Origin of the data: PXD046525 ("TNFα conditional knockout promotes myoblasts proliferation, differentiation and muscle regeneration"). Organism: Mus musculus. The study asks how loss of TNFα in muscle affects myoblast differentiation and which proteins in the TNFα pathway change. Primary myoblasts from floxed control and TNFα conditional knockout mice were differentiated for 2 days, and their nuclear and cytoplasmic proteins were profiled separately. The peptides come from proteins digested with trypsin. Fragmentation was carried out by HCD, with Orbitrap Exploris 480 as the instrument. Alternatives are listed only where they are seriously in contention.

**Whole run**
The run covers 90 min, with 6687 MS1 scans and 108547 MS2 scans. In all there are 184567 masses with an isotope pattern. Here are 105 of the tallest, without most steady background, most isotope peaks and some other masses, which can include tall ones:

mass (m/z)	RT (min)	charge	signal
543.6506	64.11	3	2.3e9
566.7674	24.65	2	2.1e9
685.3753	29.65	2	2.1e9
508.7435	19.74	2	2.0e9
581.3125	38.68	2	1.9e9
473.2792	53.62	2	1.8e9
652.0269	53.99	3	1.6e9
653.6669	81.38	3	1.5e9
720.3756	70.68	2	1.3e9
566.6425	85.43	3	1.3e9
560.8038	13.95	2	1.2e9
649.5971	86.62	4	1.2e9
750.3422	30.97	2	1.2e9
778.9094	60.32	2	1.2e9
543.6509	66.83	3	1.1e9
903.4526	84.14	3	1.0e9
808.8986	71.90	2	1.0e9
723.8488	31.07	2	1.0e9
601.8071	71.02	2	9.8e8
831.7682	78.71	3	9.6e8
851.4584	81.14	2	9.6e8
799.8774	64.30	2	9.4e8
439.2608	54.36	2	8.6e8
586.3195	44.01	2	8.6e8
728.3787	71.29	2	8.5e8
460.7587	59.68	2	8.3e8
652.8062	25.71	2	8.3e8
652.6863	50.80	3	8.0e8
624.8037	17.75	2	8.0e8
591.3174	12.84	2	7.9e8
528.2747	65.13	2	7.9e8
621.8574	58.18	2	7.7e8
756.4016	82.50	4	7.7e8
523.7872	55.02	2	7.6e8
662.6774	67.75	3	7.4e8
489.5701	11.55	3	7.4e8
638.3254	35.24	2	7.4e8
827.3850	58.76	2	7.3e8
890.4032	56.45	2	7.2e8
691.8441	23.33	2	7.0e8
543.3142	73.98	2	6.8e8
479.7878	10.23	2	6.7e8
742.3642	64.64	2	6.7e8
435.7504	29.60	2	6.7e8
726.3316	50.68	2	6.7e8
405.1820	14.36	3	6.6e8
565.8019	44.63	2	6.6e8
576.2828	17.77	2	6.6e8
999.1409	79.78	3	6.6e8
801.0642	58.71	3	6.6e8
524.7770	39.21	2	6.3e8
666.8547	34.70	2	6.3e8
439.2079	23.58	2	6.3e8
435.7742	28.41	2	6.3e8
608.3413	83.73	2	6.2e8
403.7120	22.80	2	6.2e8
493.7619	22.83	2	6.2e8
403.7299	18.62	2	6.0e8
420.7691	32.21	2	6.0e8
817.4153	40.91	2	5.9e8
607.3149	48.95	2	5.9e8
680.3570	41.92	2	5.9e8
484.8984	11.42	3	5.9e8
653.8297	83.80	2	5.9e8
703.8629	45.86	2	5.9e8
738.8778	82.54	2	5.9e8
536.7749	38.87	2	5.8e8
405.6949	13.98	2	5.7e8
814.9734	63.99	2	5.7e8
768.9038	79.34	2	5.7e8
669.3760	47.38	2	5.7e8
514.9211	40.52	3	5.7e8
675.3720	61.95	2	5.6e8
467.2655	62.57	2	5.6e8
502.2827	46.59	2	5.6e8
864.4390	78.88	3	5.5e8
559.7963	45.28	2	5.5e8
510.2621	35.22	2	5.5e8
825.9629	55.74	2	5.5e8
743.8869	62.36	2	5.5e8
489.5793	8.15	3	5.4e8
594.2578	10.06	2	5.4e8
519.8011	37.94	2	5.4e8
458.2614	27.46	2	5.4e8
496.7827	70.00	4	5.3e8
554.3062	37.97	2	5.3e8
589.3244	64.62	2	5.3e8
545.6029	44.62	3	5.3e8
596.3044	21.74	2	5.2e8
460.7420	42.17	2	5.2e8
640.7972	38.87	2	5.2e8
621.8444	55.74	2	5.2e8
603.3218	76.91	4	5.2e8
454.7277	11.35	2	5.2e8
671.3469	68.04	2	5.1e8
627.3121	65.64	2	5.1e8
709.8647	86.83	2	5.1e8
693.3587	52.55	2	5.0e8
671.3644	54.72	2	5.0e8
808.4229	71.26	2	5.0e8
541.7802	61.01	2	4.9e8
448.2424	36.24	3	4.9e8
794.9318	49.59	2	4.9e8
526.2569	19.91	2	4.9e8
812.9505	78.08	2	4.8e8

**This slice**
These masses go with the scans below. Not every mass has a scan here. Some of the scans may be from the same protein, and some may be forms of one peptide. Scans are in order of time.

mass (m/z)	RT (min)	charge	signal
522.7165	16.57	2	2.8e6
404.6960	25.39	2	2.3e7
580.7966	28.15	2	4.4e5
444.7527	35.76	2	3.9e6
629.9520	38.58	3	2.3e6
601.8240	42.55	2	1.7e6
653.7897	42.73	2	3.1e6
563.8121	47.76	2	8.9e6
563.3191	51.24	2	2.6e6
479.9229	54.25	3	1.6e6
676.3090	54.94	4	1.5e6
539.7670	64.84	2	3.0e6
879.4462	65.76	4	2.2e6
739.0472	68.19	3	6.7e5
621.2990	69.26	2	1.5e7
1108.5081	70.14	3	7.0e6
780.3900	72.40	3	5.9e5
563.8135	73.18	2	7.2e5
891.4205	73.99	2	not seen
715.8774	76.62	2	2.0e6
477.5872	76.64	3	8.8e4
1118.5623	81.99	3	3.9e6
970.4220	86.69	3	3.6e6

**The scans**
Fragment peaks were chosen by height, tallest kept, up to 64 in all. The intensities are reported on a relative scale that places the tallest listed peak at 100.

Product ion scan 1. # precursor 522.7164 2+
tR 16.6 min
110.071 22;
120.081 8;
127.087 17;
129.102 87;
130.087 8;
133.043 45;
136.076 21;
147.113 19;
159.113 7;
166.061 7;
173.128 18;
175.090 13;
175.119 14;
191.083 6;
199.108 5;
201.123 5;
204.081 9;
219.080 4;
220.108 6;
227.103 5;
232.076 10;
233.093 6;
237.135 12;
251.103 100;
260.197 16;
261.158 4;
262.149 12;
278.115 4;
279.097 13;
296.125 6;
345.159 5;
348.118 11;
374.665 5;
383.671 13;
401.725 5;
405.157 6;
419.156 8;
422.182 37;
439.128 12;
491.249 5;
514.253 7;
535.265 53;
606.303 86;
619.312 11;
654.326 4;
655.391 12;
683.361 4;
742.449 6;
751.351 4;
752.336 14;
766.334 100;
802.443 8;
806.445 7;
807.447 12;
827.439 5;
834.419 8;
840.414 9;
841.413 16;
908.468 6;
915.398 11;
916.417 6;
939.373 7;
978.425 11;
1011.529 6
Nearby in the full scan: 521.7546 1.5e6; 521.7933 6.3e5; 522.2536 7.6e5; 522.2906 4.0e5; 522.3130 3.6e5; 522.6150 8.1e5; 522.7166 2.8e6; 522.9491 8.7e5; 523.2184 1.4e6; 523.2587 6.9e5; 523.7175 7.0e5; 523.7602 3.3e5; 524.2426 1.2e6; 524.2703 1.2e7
Shortlist:
- DYC(cam)AIC(cam)SR | near certain, 99%
What each peak is:
ion	m/z
imm C(cam)	133.043
imm Y	136.076
y1	175.119
int(C(cam)A-CO)	204.081
int(C(cam)A)	232.076
a2	251.103
y2	262.149
b2	279.097
int(C(cam)AI)	345.159
y6-H2O²⁺	374.665
y6²⁺	383.671
y3-NH3	405.157
y3	422.182
b3	439.128
y4	535.265
y5	606.303
y6	766.334

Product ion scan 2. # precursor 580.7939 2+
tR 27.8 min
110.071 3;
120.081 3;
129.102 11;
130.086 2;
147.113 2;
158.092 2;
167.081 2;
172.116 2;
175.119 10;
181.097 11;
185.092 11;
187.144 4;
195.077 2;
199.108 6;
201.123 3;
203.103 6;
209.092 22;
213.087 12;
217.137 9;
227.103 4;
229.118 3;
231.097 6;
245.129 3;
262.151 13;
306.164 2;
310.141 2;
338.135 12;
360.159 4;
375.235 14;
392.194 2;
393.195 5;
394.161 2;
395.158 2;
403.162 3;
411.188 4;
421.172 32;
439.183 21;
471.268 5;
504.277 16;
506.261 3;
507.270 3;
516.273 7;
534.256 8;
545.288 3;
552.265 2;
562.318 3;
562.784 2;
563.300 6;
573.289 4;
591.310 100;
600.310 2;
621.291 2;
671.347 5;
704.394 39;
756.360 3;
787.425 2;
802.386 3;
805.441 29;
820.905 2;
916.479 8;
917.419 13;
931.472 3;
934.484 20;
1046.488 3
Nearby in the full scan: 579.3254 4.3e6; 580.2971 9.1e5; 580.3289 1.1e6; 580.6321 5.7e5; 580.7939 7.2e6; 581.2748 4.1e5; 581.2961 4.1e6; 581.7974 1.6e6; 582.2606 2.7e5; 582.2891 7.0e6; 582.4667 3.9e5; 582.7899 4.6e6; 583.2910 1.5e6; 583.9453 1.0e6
Shortlist:
- EPETLSEISR | near certain, 99%
What each peak is:
ion	m/z
y1-NH3	158.092
y1	175.119
a2	199.108
int(LS)	201.123
int(ET-CO)	203.103
b2-H2O	209.092
int(ET-H2O)	213.087
b2	227.103
int(ET)	231.097
y2	262.151
b3-H2O	338.135
y3	375.235
b4-H2O	439.183
y4	504.277
y9-H2O²⁺	507.270
y9²⁺	516.273
b5-H2O	552.265
y5	591.310
y6	704.394
y7-H2O	787.425
y7	805.441
y8-H2O	916.479
y8	934.484

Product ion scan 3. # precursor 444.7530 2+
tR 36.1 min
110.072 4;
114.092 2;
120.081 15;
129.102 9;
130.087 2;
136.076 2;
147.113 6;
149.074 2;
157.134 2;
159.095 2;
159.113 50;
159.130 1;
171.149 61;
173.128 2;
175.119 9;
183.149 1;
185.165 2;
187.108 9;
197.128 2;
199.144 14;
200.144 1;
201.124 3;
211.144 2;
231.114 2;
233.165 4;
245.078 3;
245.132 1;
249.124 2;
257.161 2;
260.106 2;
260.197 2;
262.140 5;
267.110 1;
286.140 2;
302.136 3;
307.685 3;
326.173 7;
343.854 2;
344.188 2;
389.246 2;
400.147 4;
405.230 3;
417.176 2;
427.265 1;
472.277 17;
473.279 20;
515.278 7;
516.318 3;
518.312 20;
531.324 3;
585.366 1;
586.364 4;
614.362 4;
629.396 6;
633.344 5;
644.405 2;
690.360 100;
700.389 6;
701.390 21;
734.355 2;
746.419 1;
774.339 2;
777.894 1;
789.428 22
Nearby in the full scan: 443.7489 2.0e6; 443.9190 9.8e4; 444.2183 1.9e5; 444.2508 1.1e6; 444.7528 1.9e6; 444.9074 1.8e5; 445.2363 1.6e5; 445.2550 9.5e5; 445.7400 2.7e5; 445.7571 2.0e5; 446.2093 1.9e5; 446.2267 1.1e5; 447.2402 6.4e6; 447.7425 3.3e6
Shortlist:
- VVGDLMVR | near certain, 99%
What each peak is:
ion	m/z
a2	171.149
y1	175.119
b2	199.144
int(LM)	245.132
y2-NH3	257.161
int(GDL)	286.140
y3	405.230
y4	518.312
y5	633.344
y6	690.360
y7	789.428

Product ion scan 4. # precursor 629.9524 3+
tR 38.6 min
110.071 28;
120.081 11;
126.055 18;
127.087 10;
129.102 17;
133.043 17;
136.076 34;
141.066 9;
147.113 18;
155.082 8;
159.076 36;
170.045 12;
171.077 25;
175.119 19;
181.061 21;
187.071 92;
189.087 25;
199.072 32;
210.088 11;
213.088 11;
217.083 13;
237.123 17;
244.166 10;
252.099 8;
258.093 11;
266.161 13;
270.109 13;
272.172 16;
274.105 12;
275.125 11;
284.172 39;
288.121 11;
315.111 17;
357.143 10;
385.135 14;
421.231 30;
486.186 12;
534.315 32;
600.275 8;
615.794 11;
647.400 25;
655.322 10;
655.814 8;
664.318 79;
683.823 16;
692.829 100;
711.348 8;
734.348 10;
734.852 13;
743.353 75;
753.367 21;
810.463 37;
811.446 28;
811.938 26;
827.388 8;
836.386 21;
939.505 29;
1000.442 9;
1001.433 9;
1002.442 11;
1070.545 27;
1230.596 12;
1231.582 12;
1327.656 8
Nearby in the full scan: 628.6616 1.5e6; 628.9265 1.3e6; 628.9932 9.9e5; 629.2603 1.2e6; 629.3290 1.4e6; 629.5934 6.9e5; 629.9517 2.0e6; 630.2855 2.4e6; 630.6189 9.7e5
Shortlist:
- ESGETGPC(cam)MEYLLHHK | near certain, 99%
What each peak is:
ion	m/z
imm H	110.071
int(GP-CO)	127.087
y1-H2O	129.102
imm C(cam)	133.043
imm Y	136.076
int(TG-H2O)	141.066
y1	147.113
int(GP)	155.082
int(TG)	159.076
int(GE)	187.071
a2	189.087
b2-H2O	199.072
b2	217.083
int(PC(cam))	258.093
y2-H2O	266.161
int(GET-H2O)	270.109
b3	274.105
int(HH)	275.125
y2	284.172
int(GET)	288.121
int(GPC(cam))	315.111
b4-H2O	385.135
y3	421.231
b5-H2O	486.186
y4	534.315
y9²⁺	615.794
y5	647.400
y10²⁺	664.318
y11-H2O²⁺	683.823
y11²⁺	692.829
y12-H2O²⁺	734.348
y12-H2O²⁺ iso1	734.852
y12²⁺	743.353
y6	810.463
y14-H2O²⁺	827.388
y14²⁺	836.386
y7	939.505
y8	1070.545

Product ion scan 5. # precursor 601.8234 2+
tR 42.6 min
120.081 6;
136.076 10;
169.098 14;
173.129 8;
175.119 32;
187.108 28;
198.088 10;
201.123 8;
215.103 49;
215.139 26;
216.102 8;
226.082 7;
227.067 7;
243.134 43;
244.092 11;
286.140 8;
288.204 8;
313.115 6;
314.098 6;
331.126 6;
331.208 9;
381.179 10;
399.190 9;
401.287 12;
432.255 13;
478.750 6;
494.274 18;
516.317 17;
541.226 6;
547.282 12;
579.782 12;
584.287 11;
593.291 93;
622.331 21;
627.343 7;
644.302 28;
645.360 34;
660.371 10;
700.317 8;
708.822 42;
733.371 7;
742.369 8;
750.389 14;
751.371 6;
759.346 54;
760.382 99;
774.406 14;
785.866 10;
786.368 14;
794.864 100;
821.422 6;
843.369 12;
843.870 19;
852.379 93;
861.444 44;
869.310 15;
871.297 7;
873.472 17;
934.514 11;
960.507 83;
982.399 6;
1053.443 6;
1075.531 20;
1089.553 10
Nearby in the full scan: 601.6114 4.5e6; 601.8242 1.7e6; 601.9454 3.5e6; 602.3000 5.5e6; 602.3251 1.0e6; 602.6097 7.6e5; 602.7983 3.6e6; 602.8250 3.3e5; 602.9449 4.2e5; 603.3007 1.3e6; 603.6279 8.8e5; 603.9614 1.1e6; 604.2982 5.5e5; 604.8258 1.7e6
Shortlist:
- IEVSNLDGSLR | near certain, 99%
What each peak is:
ion	m/z
y1	175.119
a2	215.139
b2	243.134
int(LDG)	286.140
y2	288.204
y4	432.255
y5	547.282
y6	660.371
y7	774.406
y8	861.444
y9	960.507
y10	1089.553

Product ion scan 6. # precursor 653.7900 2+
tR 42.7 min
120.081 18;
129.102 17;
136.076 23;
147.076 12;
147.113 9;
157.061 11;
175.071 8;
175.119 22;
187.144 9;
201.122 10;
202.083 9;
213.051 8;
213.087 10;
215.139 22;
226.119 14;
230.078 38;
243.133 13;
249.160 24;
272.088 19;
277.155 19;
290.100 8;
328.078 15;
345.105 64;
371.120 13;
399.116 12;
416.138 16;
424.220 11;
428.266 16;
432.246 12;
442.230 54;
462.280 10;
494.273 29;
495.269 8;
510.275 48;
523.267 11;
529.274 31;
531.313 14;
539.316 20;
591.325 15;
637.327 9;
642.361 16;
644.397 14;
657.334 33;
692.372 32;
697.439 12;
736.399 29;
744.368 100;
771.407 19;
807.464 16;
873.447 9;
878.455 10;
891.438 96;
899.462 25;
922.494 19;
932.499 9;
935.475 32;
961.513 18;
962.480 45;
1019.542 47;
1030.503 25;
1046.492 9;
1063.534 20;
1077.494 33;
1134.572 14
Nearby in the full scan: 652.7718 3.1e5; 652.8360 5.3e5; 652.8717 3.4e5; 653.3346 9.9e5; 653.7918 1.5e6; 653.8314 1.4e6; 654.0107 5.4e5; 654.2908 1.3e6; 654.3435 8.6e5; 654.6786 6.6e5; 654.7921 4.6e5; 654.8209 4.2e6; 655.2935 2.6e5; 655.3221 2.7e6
Shortlist:
- DNDAFSYGYVR | near certain, 99%
What each peak is:
ion	m/z
imm F	120.081
imm Y	136.076
y1	175.119
a2	202.083
b2-NH3	213.051
b2	230.078
b3-NH3	328.078
b3	345.105
b4-NH3	399.116
b4	416.138
y4	494.273
y5	657.334
y6	744.368
y7	891.438
y8	962.480
y9	1077.494

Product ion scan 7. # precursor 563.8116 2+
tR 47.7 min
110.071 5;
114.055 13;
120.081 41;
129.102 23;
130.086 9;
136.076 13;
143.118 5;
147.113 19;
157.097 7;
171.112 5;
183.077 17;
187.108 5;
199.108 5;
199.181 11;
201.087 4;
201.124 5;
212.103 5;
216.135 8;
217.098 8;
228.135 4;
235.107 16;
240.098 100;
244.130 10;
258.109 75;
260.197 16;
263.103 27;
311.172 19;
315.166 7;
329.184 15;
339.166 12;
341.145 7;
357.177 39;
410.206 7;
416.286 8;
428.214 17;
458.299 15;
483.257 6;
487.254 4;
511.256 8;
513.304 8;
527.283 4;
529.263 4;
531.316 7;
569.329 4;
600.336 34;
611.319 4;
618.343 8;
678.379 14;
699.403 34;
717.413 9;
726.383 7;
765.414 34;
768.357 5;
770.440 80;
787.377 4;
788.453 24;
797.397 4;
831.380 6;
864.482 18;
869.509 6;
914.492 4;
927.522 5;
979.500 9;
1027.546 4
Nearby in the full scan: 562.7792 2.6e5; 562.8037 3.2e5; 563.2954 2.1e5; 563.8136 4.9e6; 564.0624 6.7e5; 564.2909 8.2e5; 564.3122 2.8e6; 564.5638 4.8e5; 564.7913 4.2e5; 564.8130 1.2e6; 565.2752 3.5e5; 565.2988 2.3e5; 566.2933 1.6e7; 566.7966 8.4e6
Shortlist:
- Q(deam)QVLVFYTK | very likely, 90%
- QQ(deam)VLVFYTK | long shot, 10%
Positional isomers that this scan does not fully resolve.
What each peak is, assuming the first:
ion	m/z
imm F	120.081
y1-H2O	129.102
y1-NH3	130.086
imm Y	136.076
y1	147.113
int(QV)	228.135
b2-H2O	240.098
b2	258.109
y5²⁺	329.184
b3-H2O	339.166
b3	357.177
int(VFY)	410.206
int(VFYT)	511.256
b5	569.329
y6	770.440
y7	869.509

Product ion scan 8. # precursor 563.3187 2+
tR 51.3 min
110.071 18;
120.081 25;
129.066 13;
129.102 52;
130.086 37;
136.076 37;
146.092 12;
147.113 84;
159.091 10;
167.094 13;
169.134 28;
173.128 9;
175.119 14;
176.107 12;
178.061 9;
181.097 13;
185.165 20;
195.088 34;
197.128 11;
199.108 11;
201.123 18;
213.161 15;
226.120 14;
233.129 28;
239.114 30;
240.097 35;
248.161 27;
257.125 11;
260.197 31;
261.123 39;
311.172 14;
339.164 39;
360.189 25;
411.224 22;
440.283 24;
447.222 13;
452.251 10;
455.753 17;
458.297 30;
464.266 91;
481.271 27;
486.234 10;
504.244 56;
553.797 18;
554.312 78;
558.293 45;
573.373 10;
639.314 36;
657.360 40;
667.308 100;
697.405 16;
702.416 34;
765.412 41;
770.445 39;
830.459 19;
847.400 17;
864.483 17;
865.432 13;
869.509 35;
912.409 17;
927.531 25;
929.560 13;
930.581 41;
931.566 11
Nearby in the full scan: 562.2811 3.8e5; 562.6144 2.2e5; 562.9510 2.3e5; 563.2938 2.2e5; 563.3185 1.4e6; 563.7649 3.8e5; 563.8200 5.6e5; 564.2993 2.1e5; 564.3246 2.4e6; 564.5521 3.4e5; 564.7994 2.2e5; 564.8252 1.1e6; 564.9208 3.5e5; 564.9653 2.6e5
Compared with scan 7, the neutral mass is about 0.99 Da lighter. Shared peaks include that scan's y1, y6 and y7. Moved by the same mass: that scan's b2 to 257.125.
Shortlist:
- QQVLVFYTK | near certain, 99%
What each peak is:
ion	m/z
imm F	120.081
y1-H2O	129.102
y1-NH3	130.086
imm Y	136.076
y1	147.113
b2-H2O	239.114
b2-NH3	240.097
y2	248.161
b2	257.125
b3-NH3	339.164
y3	411.224
int(QVLV)	440.283
b4-NH3	452.251
prec-H2O²⁺	554.312
y4	558.293
y5	657.360
b6-H2O	697.405
y6	770.445
y7	869.509

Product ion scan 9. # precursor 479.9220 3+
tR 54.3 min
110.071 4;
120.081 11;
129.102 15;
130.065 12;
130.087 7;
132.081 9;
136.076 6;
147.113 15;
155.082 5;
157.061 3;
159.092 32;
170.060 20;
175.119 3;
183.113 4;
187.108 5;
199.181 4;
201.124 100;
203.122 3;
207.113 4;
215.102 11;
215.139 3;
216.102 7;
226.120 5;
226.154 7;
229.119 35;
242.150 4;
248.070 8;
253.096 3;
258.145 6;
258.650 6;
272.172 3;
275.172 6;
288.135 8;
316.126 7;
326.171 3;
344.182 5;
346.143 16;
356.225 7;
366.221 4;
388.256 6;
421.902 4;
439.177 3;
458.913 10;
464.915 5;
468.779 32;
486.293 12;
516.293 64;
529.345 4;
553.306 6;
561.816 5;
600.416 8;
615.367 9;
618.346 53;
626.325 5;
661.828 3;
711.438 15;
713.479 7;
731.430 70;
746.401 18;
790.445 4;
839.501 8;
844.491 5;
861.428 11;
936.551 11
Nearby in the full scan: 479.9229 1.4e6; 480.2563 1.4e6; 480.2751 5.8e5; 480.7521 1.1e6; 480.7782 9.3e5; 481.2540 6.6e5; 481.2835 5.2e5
Shortlist:
- WEWPGAPKPLEK | near certain, 99%
What each peak is:
ion	m/z
y1-H2O	129.102
y1-NH3	130.087
y1	147.113
imm W	159.092
int(PGA)	226.120
y2-H2O	258.145
a2	288.135
b2	316.126
y6²⁺	356.225
y9²⁺	468.779
y4	486.293
y10-NH3²⁺	553.306
y10²⁺	561.816
y6	711.438
y8	839.501
y9	936.551

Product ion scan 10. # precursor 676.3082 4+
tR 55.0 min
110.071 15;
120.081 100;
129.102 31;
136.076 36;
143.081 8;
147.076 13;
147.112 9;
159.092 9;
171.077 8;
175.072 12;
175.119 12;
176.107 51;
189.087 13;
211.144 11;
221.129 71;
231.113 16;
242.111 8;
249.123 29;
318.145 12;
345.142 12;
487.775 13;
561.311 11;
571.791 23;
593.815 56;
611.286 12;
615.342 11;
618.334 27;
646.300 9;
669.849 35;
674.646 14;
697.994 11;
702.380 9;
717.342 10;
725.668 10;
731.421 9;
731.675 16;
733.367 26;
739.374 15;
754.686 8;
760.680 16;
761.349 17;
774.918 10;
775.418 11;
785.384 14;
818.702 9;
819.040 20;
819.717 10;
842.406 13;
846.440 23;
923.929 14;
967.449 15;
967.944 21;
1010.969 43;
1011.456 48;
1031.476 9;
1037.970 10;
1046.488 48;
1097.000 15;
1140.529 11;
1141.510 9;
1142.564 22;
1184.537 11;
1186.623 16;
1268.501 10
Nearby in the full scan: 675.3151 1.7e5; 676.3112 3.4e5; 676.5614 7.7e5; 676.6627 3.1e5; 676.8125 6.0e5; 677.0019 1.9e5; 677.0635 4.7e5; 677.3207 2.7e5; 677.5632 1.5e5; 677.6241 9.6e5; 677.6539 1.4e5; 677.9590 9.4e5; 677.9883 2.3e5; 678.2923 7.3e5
Shortlist:
- FTSSSTASSYNHMDPDKLN(deam)GLWSR | near certain, 99%
What each peak is:
ion	m/z
imm H	110.071
imm F	120.081
imm Y	136.076
int(SS-CO)	147.076
imm W	159.092
int(TS-H2O)	171.077
int(SS)	175.072
y1	175.119
int(TS)	189.087
a2	221.129
b2-H2O	231.113
b2	249.123
b3-H2O	318.145
y8²⁺	487.775
y4	561.311
y10²⁺	593.815
y5	618.334
y18³⁺	697.994
y19³⁺	731.675
y6	733.367
y20³⁺	760.680
y13²⁺	785.384
y22³⁺	818.702
y22³⁺ iso1	819.040
y14²⁺	842.406
y7	846.440
y15²⁺	923.929
y16²⁺	967.449
y16²⁺ iso1	967.944
y17²⁺	1010.969
y18-NH3²⁺	1037.970
y18²⁺	1046.488
y19²⁺	1097.000
y20²⁺	1140.529
y10	1186.623

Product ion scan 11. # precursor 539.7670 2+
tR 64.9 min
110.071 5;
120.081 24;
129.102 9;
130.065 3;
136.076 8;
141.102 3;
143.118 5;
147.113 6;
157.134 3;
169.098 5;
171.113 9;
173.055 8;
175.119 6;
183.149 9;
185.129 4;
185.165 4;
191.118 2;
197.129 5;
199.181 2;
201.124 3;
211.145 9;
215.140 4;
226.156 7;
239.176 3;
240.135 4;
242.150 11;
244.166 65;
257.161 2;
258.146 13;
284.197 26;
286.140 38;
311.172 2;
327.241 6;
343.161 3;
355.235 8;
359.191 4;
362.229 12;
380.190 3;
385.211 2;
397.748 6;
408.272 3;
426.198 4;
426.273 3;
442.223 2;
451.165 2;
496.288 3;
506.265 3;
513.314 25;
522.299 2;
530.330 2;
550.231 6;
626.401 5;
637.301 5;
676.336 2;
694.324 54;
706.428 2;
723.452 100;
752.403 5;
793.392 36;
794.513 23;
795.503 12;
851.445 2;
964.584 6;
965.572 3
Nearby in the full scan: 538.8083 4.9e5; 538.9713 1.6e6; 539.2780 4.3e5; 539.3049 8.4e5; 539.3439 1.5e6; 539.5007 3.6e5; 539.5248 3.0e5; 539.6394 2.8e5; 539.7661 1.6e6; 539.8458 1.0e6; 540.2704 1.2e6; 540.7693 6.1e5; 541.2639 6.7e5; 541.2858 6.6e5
Shortlist:
- DGLVGMFDPK | near certain, 99%
What each peak is:
ion	m/z
imm F	120.081
y1-H2O	129.102
y1	147.113
b2	173.055
y2-H2O	226.156
y2	244.166
a3	258.146
b3	286.140
y3	359.191
b4	385.211
b5	442.223
int(GMFD)	451.165
y4	506.265
y5	637.301
y6	694.324
y7	793.392

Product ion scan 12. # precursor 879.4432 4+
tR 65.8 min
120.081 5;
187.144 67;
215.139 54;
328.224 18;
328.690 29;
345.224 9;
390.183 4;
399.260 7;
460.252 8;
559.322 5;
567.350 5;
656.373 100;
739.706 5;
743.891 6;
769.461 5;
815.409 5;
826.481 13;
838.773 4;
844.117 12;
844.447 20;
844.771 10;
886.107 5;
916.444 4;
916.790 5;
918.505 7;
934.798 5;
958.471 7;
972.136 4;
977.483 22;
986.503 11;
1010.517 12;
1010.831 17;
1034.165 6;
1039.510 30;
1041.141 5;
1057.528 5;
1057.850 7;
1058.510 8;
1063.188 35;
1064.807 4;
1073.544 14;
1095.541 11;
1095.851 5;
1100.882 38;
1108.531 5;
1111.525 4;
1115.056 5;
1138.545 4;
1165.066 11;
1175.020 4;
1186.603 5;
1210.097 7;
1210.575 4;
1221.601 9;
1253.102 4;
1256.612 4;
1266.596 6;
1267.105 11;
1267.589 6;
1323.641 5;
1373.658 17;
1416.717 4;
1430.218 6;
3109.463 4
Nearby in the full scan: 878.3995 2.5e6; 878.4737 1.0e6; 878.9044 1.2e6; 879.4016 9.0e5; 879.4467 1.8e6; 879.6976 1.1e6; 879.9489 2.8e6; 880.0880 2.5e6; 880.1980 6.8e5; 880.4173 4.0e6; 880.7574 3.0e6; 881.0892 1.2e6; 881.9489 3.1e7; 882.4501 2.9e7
Shortlist:
- TLLASVGASC(cam)HSNHEDRPSPVLLSC(cam)GIPVDVAR | near certain, 99%
What each peak is:
ion	m/z
a2	187.144
b2	215.139
b3	328.224
y6²⁺	328.690
y3	345.224
b4	399.260
y4	460.252
y5	559.322
b6-H2O	567.350
y6	656.373
y7	769.461
y8	826.481
y17²⁺	918.505
y25³⁺	934.798
y26³⁺	958.471
y27³⁺	977.483
y9	986.503
y29³⁺	1039.510
b30³⁺	1057.528
y30³⁺	1063.188
y10	1073.544
y31³⁺	1100.882
b21²⁺	1108.531
b22²⁺	1165.066
b23²⁺	1221.601
b24-NH3²⁺	1256.612
b26²⁺	1373.658
b27²⁺	1430.218

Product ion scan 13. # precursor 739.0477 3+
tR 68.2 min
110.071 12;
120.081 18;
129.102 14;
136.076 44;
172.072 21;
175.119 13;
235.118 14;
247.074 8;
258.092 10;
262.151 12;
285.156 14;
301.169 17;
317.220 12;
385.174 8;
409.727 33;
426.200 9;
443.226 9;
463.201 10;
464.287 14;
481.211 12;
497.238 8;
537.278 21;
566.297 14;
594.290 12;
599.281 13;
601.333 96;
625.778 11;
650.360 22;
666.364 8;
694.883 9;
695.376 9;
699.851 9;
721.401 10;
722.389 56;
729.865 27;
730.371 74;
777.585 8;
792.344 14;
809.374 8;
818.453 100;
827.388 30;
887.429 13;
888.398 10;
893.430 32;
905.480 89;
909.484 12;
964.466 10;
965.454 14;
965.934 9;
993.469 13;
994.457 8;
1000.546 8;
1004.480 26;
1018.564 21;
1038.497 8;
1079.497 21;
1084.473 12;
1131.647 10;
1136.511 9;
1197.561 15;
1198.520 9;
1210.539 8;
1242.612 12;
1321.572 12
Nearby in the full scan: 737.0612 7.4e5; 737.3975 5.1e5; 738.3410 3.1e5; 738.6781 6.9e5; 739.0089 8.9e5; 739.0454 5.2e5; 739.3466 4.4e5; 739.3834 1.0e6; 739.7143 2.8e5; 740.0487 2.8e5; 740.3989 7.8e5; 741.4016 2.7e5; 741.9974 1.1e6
Shortlist:
- KENAPGETPC(cam)LLSPALFQSR | near certain, 99%
What each peak is:
ion	m/z
imm F	120.081
y1	175.119
y2	262.151
int(PGET)	385.174
y7²⁺	409.727
b4-NH3	426.200
b4	443.226
y4	537.278
b11²⁺	599.281
y5	650.360
y6	721.401
b8-H2O	809.374
y7	818.453
b8	827.388
y8	905.480
y9-H2O	1000.546
y9	1018.564
b10	1084.473
y10	1131.647
b11	1197.561
Likely interfering peptide: FFDHSGTLVMDAYEPEISR (3+, m/z 738.68): y5 601.333, y6 730.371, y7 893.430, y8 964.466, b9 1004.480, y9 1079.497, y10 1210.539

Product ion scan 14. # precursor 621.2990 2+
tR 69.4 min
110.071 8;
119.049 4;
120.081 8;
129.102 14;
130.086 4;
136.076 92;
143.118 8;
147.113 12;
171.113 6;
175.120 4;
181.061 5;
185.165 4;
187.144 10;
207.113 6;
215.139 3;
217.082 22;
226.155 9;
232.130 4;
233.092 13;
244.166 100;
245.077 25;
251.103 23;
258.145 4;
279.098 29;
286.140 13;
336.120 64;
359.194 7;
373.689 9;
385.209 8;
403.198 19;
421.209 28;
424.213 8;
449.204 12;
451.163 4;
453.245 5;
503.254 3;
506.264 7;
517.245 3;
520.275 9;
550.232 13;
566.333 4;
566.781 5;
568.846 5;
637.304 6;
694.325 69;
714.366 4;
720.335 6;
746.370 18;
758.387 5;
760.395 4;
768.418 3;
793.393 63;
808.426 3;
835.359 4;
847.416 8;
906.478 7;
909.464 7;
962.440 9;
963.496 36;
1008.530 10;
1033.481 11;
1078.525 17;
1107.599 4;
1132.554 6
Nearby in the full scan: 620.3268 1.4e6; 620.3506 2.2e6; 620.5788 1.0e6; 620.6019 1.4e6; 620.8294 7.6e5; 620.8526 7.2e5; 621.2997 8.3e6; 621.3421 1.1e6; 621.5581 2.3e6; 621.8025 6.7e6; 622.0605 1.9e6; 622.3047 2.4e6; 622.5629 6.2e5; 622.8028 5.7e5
Relative to scan 11, this peptide measures about 163.06 Da heavier. Shared peaks include scan 11's y1, y2, y3, y4, y5, y6 and y7. Shifted by that mass: scan 11's b2 to 336.120 (b3 here), b3 to 449.204 (b4 here).
Shortlist:
- YDGLVGMFDPK | near certain, 99%
What each peak is:
ion	m/z
imm F	120.081
y1-H2O	129.102
y1-NH3	130.086
imm Y	136.076
int(GL-CO)	143.118
y1	147.113
int(GL)	171.113
y2-H2O	226.155
y2	244.166
a2	251.103
b2	279.098
int(DGL)	286.140
b3	336.120
y3	359.194
int(DGLV)	385.209
a4	421.209
b4	449.204
int(GMFD)	451.163
y4	506.264
y5	637.304
y6	694.325
y7	793.393
y8	906.478
y9	963.496
y10	1078.525
Likely interfering peptide: DEVTC(cam)VGHIIGAVVADTPEHAHR (4+, m/z 621.56): y1 175.120, b2 245.077, y4 520.275, y6 746.370, y7 847.416, y8 962.440, y9 1033.481, y10 1132.554

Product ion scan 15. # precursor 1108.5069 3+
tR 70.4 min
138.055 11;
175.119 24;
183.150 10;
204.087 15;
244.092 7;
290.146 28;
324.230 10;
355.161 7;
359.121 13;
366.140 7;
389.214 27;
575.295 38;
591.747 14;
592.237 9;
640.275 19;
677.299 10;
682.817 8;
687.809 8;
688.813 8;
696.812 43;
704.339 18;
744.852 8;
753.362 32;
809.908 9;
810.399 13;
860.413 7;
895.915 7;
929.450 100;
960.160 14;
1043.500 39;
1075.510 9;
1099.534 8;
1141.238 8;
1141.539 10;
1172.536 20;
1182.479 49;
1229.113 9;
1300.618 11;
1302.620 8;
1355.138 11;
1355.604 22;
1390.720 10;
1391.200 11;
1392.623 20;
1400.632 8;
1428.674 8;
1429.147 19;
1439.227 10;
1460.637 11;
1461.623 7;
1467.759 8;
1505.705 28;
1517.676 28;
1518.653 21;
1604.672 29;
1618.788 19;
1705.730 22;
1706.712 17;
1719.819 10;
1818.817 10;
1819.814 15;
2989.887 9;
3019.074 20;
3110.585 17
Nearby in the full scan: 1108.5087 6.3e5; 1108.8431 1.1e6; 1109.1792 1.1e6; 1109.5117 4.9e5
Shortlist:
- DQDFPAHENQPLLLTSGC(cam)QENPQEWVDR | near certain, 99%
What each peak is:
ion	m/z
y1	175.119
b2	244.092
y2	290.146
int(PLL)	324.230
int(PQE)	355.161
b3	359.121
y3	389.214
y4	575.295
b10²⁺	591.747
b11²⁺	640.275
int(PAHENQ)	677.299
b12-H2O²⁺	687.809
b12²⁺	696.812
y5	704.339
b13-NH3²⁺	744.852
b13²⁺	753.362
b14²⁺	809.908
b15²⁺	860.413
y7	929.450
y8	1043.500
y9	1172.536
b10	1182.479
b12	1392.623
y24-H2O²⁺	1400.632
y11	1460.637
b13	1505.705
b26²⁺	1517.676
y13	1604.672
b14	1618.788
y14	1705.730
b15	1719.819
y15	1818.817
y15 iso1	1819.814

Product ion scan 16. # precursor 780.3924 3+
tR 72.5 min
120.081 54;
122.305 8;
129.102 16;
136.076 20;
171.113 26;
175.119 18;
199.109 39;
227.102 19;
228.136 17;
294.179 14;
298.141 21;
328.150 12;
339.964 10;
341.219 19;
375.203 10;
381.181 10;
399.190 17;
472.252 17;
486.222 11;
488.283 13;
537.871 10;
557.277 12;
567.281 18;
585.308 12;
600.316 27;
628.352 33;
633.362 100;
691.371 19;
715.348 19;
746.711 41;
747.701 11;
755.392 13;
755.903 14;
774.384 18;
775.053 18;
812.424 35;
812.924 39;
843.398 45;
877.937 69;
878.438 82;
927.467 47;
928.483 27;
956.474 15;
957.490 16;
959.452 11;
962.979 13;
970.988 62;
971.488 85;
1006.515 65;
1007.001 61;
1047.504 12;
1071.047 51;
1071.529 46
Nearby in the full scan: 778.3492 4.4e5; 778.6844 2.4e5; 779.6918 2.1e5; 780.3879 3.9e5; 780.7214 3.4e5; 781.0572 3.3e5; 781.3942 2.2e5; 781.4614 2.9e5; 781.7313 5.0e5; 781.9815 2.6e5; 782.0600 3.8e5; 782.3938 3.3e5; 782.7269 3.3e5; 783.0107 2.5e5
Shortlist:
- TPEASVMNEDPISNLCRPPLR | very likely, 90%
What each peak is:
ion	m/z
a2	171.113
y1	175.119
b2	199.109
int(PE)	227.102
int(NL)	228.136
int(PEA)	298.141
b3	328.150
b4-H2O	381.181
b4	399.190
b5	486.222
b6-H2O	567.281
y11²⁺	633.362
y20³⁺	746.711
y13²⁺	755.392
prec-H2O³⁺	774.384
y14²⁺	812.424
y14²⁺ iso1	812.924
y15²⁺	877.937
y15²⁺ iso1	878.438
y16²⁺	927.467
y17²⁺	970.988
y17²⁺ iso1	971.488
y18²⁺	1006.515
y19²⁺	1071.047

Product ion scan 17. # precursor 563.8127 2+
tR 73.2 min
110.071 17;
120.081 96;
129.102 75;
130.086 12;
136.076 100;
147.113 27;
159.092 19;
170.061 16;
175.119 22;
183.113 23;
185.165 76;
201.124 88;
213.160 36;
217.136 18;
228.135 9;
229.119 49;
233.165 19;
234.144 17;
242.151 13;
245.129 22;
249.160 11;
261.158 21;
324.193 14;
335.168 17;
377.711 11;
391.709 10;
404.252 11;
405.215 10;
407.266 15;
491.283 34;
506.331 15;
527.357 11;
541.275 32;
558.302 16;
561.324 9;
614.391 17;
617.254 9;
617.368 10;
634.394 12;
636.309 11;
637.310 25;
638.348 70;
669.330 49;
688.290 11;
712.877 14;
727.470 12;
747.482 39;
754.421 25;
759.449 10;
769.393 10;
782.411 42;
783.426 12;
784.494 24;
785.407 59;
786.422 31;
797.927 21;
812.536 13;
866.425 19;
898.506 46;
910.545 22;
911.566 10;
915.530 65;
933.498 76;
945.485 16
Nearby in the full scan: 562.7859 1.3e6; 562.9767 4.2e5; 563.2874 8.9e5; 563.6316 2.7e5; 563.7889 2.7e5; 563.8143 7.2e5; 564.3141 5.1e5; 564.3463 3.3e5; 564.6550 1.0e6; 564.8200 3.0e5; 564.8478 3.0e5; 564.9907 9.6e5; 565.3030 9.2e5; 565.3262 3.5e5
Shortlist:
- EVLFFSGLSK | near certain, 99%
What each peak is:
ion	m/z
imm F	120.081
y1-H2O	129.102
y1-NH3	130.086
y1	147.113
a2	201.124
b2	229.119
y2	234.144
b3-H2O	324.193
y4	404.252
int(FSGL)	405.215
y5	491.283
y6	638.348
y8	898.506

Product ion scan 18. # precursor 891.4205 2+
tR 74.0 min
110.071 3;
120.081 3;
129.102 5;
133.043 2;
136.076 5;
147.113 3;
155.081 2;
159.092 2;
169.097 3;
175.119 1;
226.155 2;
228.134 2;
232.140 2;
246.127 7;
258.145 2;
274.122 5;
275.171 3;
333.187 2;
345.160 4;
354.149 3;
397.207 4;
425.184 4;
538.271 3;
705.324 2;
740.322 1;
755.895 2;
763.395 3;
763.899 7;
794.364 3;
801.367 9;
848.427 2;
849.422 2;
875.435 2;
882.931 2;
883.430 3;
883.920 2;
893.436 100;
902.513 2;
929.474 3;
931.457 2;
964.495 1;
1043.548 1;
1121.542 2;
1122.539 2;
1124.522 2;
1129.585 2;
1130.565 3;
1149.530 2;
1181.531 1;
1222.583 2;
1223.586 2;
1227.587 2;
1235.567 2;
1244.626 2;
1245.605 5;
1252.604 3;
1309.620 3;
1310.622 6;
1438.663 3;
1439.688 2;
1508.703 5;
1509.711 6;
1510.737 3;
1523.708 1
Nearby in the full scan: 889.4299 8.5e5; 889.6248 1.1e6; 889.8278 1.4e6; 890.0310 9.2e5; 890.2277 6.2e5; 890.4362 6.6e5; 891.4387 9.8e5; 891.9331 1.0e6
Shortlist:
- C(cam)LAQSTC(cam)LC(cam)ELLTGR | very likely, 90%
What each peak is:
ion	m/z
a1	133.043
y1	175.119
y2	232.140
a2	246.127
b2	274.122
y3	333.187
b3	345.160
y7	848.427
y7 iso1	849.422
y9	1121.542
y9 iso1	1122.539
y10	1222.583
y10 iso1	1223.586
y11	1309.620
y13	1508.703
y13 iso1	1509.711

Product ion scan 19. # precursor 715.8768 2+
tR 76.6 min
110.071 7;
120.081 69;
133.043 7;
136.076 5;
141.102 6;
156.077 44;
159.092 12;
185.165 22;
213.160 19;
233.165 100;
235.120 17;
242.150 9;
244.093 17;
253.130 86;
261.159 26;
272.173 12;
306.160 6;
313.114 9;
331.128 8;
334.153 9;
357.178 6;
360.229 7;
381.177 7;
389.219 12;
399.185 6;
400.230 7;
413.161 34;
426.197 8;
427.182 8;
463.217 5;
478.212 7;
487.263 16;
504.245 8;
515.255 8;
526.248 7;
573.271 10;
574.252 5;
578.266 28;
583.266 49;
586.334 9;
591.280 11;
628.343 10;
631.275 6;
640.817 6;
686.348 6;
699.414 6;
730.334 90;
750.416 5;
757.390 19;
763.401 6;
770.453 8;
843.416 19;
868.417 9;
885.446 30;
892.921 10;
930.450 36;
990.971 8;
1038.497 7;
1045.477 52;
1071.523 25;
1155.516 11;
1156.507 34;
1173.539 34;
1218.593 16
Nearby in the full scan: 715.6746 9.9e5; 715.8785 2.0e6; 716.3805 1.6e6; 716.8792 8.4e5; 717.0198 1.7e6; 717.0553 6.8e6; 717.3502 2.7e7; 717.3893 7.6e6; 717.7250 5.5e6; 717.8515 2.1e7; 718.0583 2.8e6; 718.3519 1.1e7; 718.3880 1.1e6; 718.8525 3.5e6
Shortlist:
- VLFWQELDQPR | near certain, 99%
What each peak is:
ion	m/z
imm F	120.081
imm W	159.092
a2	185.165
b2	213.160
y2	272.173
y5-NH3²⁺	306.160
int(LDQ)	357.178
b3	360.229
y3	400.230
y4	515.255
y5	628.343
y6	757.390
y7-NH3	868.417
y7	885.446
y8	1071.523
y9	1218.593

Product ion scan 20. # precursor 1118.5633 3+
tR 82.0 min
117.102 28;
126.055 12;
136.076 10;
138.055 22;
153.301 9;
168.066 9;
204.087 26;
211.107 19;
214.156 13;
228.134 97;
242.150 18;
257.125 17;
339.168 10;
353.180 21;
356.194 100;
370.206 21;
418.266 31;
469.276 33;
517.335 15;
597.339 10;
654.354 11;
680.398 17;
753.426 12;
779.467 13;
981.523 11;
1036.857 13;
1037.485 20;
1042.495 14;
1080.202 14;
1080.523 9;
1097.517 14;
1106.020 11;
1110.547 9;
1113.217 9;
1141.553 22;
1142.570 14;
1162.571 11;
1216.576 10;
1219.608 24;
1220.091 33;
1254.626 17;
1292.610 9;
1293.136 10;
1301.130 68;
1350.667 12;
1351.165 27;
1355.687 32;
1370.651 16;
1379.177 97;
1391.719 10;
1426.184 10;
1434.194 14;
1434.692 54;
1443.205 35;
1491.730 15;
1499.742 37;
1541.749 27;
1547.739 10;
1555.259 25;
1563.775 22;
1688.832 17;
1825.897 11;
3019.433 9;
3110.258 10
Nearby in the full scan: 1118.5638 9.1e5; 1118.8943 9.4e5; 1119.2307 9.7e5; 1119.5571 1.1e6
Shortlist:
- VQQLQGVYNLQEQHFWTLC(cam)SDVYVGTLK | near certain, 99%
What each peak is:
ion	m/z
imm Y	136.076
b2-NH3	211.107
int(QL-CO)	214.156
b2	228.134
int(QL)	242.150
int(QQ)	257.125
b3-NH3	339.168
b3	356.194
int(QQL)	370.206
y4	418.266
b4	469.276
y5	517.335
b5	597.339
b6	654.354
y6	680.398
b7	753.426
y7	779.467
y9	981.523
y18-NH3²⁺	1097.517
y18²⁺	1106.020
y10	1141.553
y19²⁺	1162.571
y20²⁺	1219.608
y11	1254.626
y21-NH3²⁺	1292.610
y21²⁺	1301.130
y22²⁺	1350.667
y22²⁺ iso1	1351.165
y12	1355.687
y23-NH3²⁺	1370.651
y23²⁺	1379.177
y24-H2O²⁺	1434.194
y24-NH3²⁺	1434.692
y24²⁺	1443.205
y25²⁺	1499.742
y13	1541.749
b26²⁺	1547.739
y26-NH3²⁺	1555.259
y26²⁺	1563.775
y14	1688.832
y15	1825.897

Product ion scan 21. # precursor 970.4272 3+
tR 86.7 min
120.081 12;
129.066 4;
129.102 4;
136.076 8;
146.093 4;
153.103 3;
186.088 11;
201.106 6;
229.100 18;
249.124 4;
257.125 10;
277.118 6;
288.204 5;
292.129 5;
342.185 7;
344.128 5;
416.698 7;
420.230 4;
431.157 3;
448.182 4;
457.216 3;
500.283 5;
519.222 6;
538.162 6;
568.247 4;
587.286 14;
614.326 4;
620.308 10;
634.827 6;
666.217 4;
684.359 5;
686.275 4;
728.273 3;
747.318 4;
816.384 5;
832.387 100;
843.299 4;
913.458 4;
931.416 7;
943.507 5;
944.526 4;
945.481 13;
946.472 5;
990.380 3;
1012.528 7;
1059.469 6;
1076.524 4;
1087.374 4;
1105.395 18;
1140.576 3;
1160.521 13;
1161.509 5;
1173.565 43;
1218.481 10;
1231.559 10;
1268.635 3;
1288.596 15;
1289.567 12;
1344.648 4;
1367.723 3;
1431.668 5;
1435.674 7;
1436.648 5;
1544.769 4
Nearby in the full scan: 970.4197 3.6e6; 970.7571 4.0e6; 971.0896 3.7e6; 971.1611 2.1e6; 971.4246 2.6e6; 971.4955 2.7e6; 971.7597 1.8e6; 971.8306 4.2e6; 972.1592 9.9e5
Shortlist:
- EFYQC(cam)DFDIAGQFDPMIPDAEC(cam)LK | very likely, 90%
What each peak is:
ion	m/z
imm F	120.081
int(AG)	129.066
y1-H2O	129.102
imm Y	136.076
int(GQ)	186.088
int(PM-CO)	201.106
int(PM)	229.100
a2	249.124
int(AGQ)	257.125
b2	277.118
int(YQ)	292.129
int(PMI)	342.185
int(DPM)	344.128
y7²⁺	416.698
y3	420.230
int(GQFD)	448.182
int(DPMI)	457.216
int(C(cam)DFD)	538.162
b4	568.247
y10²⁺	587.286
y5	620.308
b5	728.273
y7	832.387
b6	843.299
y8	945.481
b7	990.380
y9	1076.524
b8-H2O	1087.374
b8	1105.395
y10	1173.565
b9	1218.481
y11	1288.596
y12	1435.674
Likely interfering peptide: KPSETQELVQQVLSLATQDSDNPDLR (3+, m/z 971.16): y2 288.204, y4 500.283, y5 614.326, y7 816.384, y8 931.416, b9 1012.528, y9 1059.469, y10 1160.521, y11 1231.559, y12 1344.648, b12 1367.723, y13 1431.668, y14 1544.769

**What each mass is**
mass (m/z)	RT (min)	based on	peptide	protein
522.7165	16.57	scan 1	DYC(cam)AIC(cam)SR	Fhip2a
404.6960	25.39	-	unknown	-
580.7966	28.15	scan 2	EPETLSEISR	Fhip2a
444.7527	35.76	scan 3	VVGDLMVR	Fhip2a
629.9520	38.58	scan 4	ESGETGPC(cam)MEYLLHHK	Fhip2a
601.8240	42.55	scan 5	IEVSNLDGSLR	Lrp6
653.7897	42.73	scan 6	DNDAFSYGYVR	Slc30a7
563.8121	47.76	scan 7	Q(deam)QVLVFYTK (site uncertain)	Fhip2a
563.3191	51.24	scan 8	QQVLVFYTK	Fhip2a
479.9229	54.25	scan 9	WEWPGAPKPLEK	Fhip2a
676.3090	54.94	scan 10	FTSSSTASSYNHMDPDKLN(deam)GLWSR	Tor1aip1
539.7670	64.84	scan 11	DGLVGMFDPK	Hars1
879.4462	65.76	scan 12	TLLASVGASC(cam)HSNHEDRPSPVLLSC(cam)GIPVDVAR	Scly
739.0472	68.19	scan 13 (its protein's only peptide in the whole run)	KENAPGETPC(cam)LLSPALFQSR	Scyl3 (rests on one peptide)
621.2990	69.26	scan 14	YDGLVGMFDPK	Hars1
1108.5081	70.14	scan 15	DQDFPAHENQPLLLTSGC(cam)QENPQEWVDR	Tor1aip1 (or a close relative)
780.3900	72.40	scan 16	TPEASVMNEDPISNLCRPPLR	Tor1aip1
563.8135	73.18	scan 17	EVLFFSGLSK	Lrp6
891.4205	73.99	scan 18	C(cam)LAQSTC(cam)LC(cam)ELLTGR	Fhip2a
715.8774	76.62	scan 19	VLFWQELDQPR	Lrp6
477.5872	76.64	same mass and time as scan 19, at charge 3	VLFWQELDQPR	Lrp6
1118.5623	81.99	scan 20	VQQLQGVYNLQEQHFWTLC(cam)SDVYVGTLK	Slc30a7
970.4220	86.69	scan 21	EFYQC(cam)DFDIAGQFDPMIPDAEC(cam)LK	Hars1

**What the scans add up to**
- Scans 1, 2, 3, 4, 7, 8, 9 and 18: 7 peptides of FHF complex subunit HOOK interacting protein 2A (Fhip2a, Q8CDM8). These scans cover residues 71-86, 105-113, 298-312, 440-449, 603-622 and 696-703 of its 764 residues.
- Scans 5, 17 and 19: 3 peptides of Low-density lipoprotein receptor-related protein 6 (Lrp6, O88572). These scans cover residues 119-129, 131-141 and 1094-1103 of its 1613 residues.
- Scans 6 and 20: 2 peptides of Zinc transporter 7 (Slc30a7, Q9JKN1). These scans cover residues 92-102 and 314-341 of its 378 residues.
- Scans 10, 15 and 16: 3 peptides of Torsin-1A-interacting protein 1 (Tor1aip1, Q921T2). These scans cover residues 180-200, 279-306 and 552-575 of its 595 residues. 1 of the peptides could also come from a close relative.
- Scans 11, 14 and 21: 3 peptides of Histidine--tRNA ligase, cytoplasmic (Hars1, Q61035). These scans cover residues 170-193 and 363-373 of its 509 residues.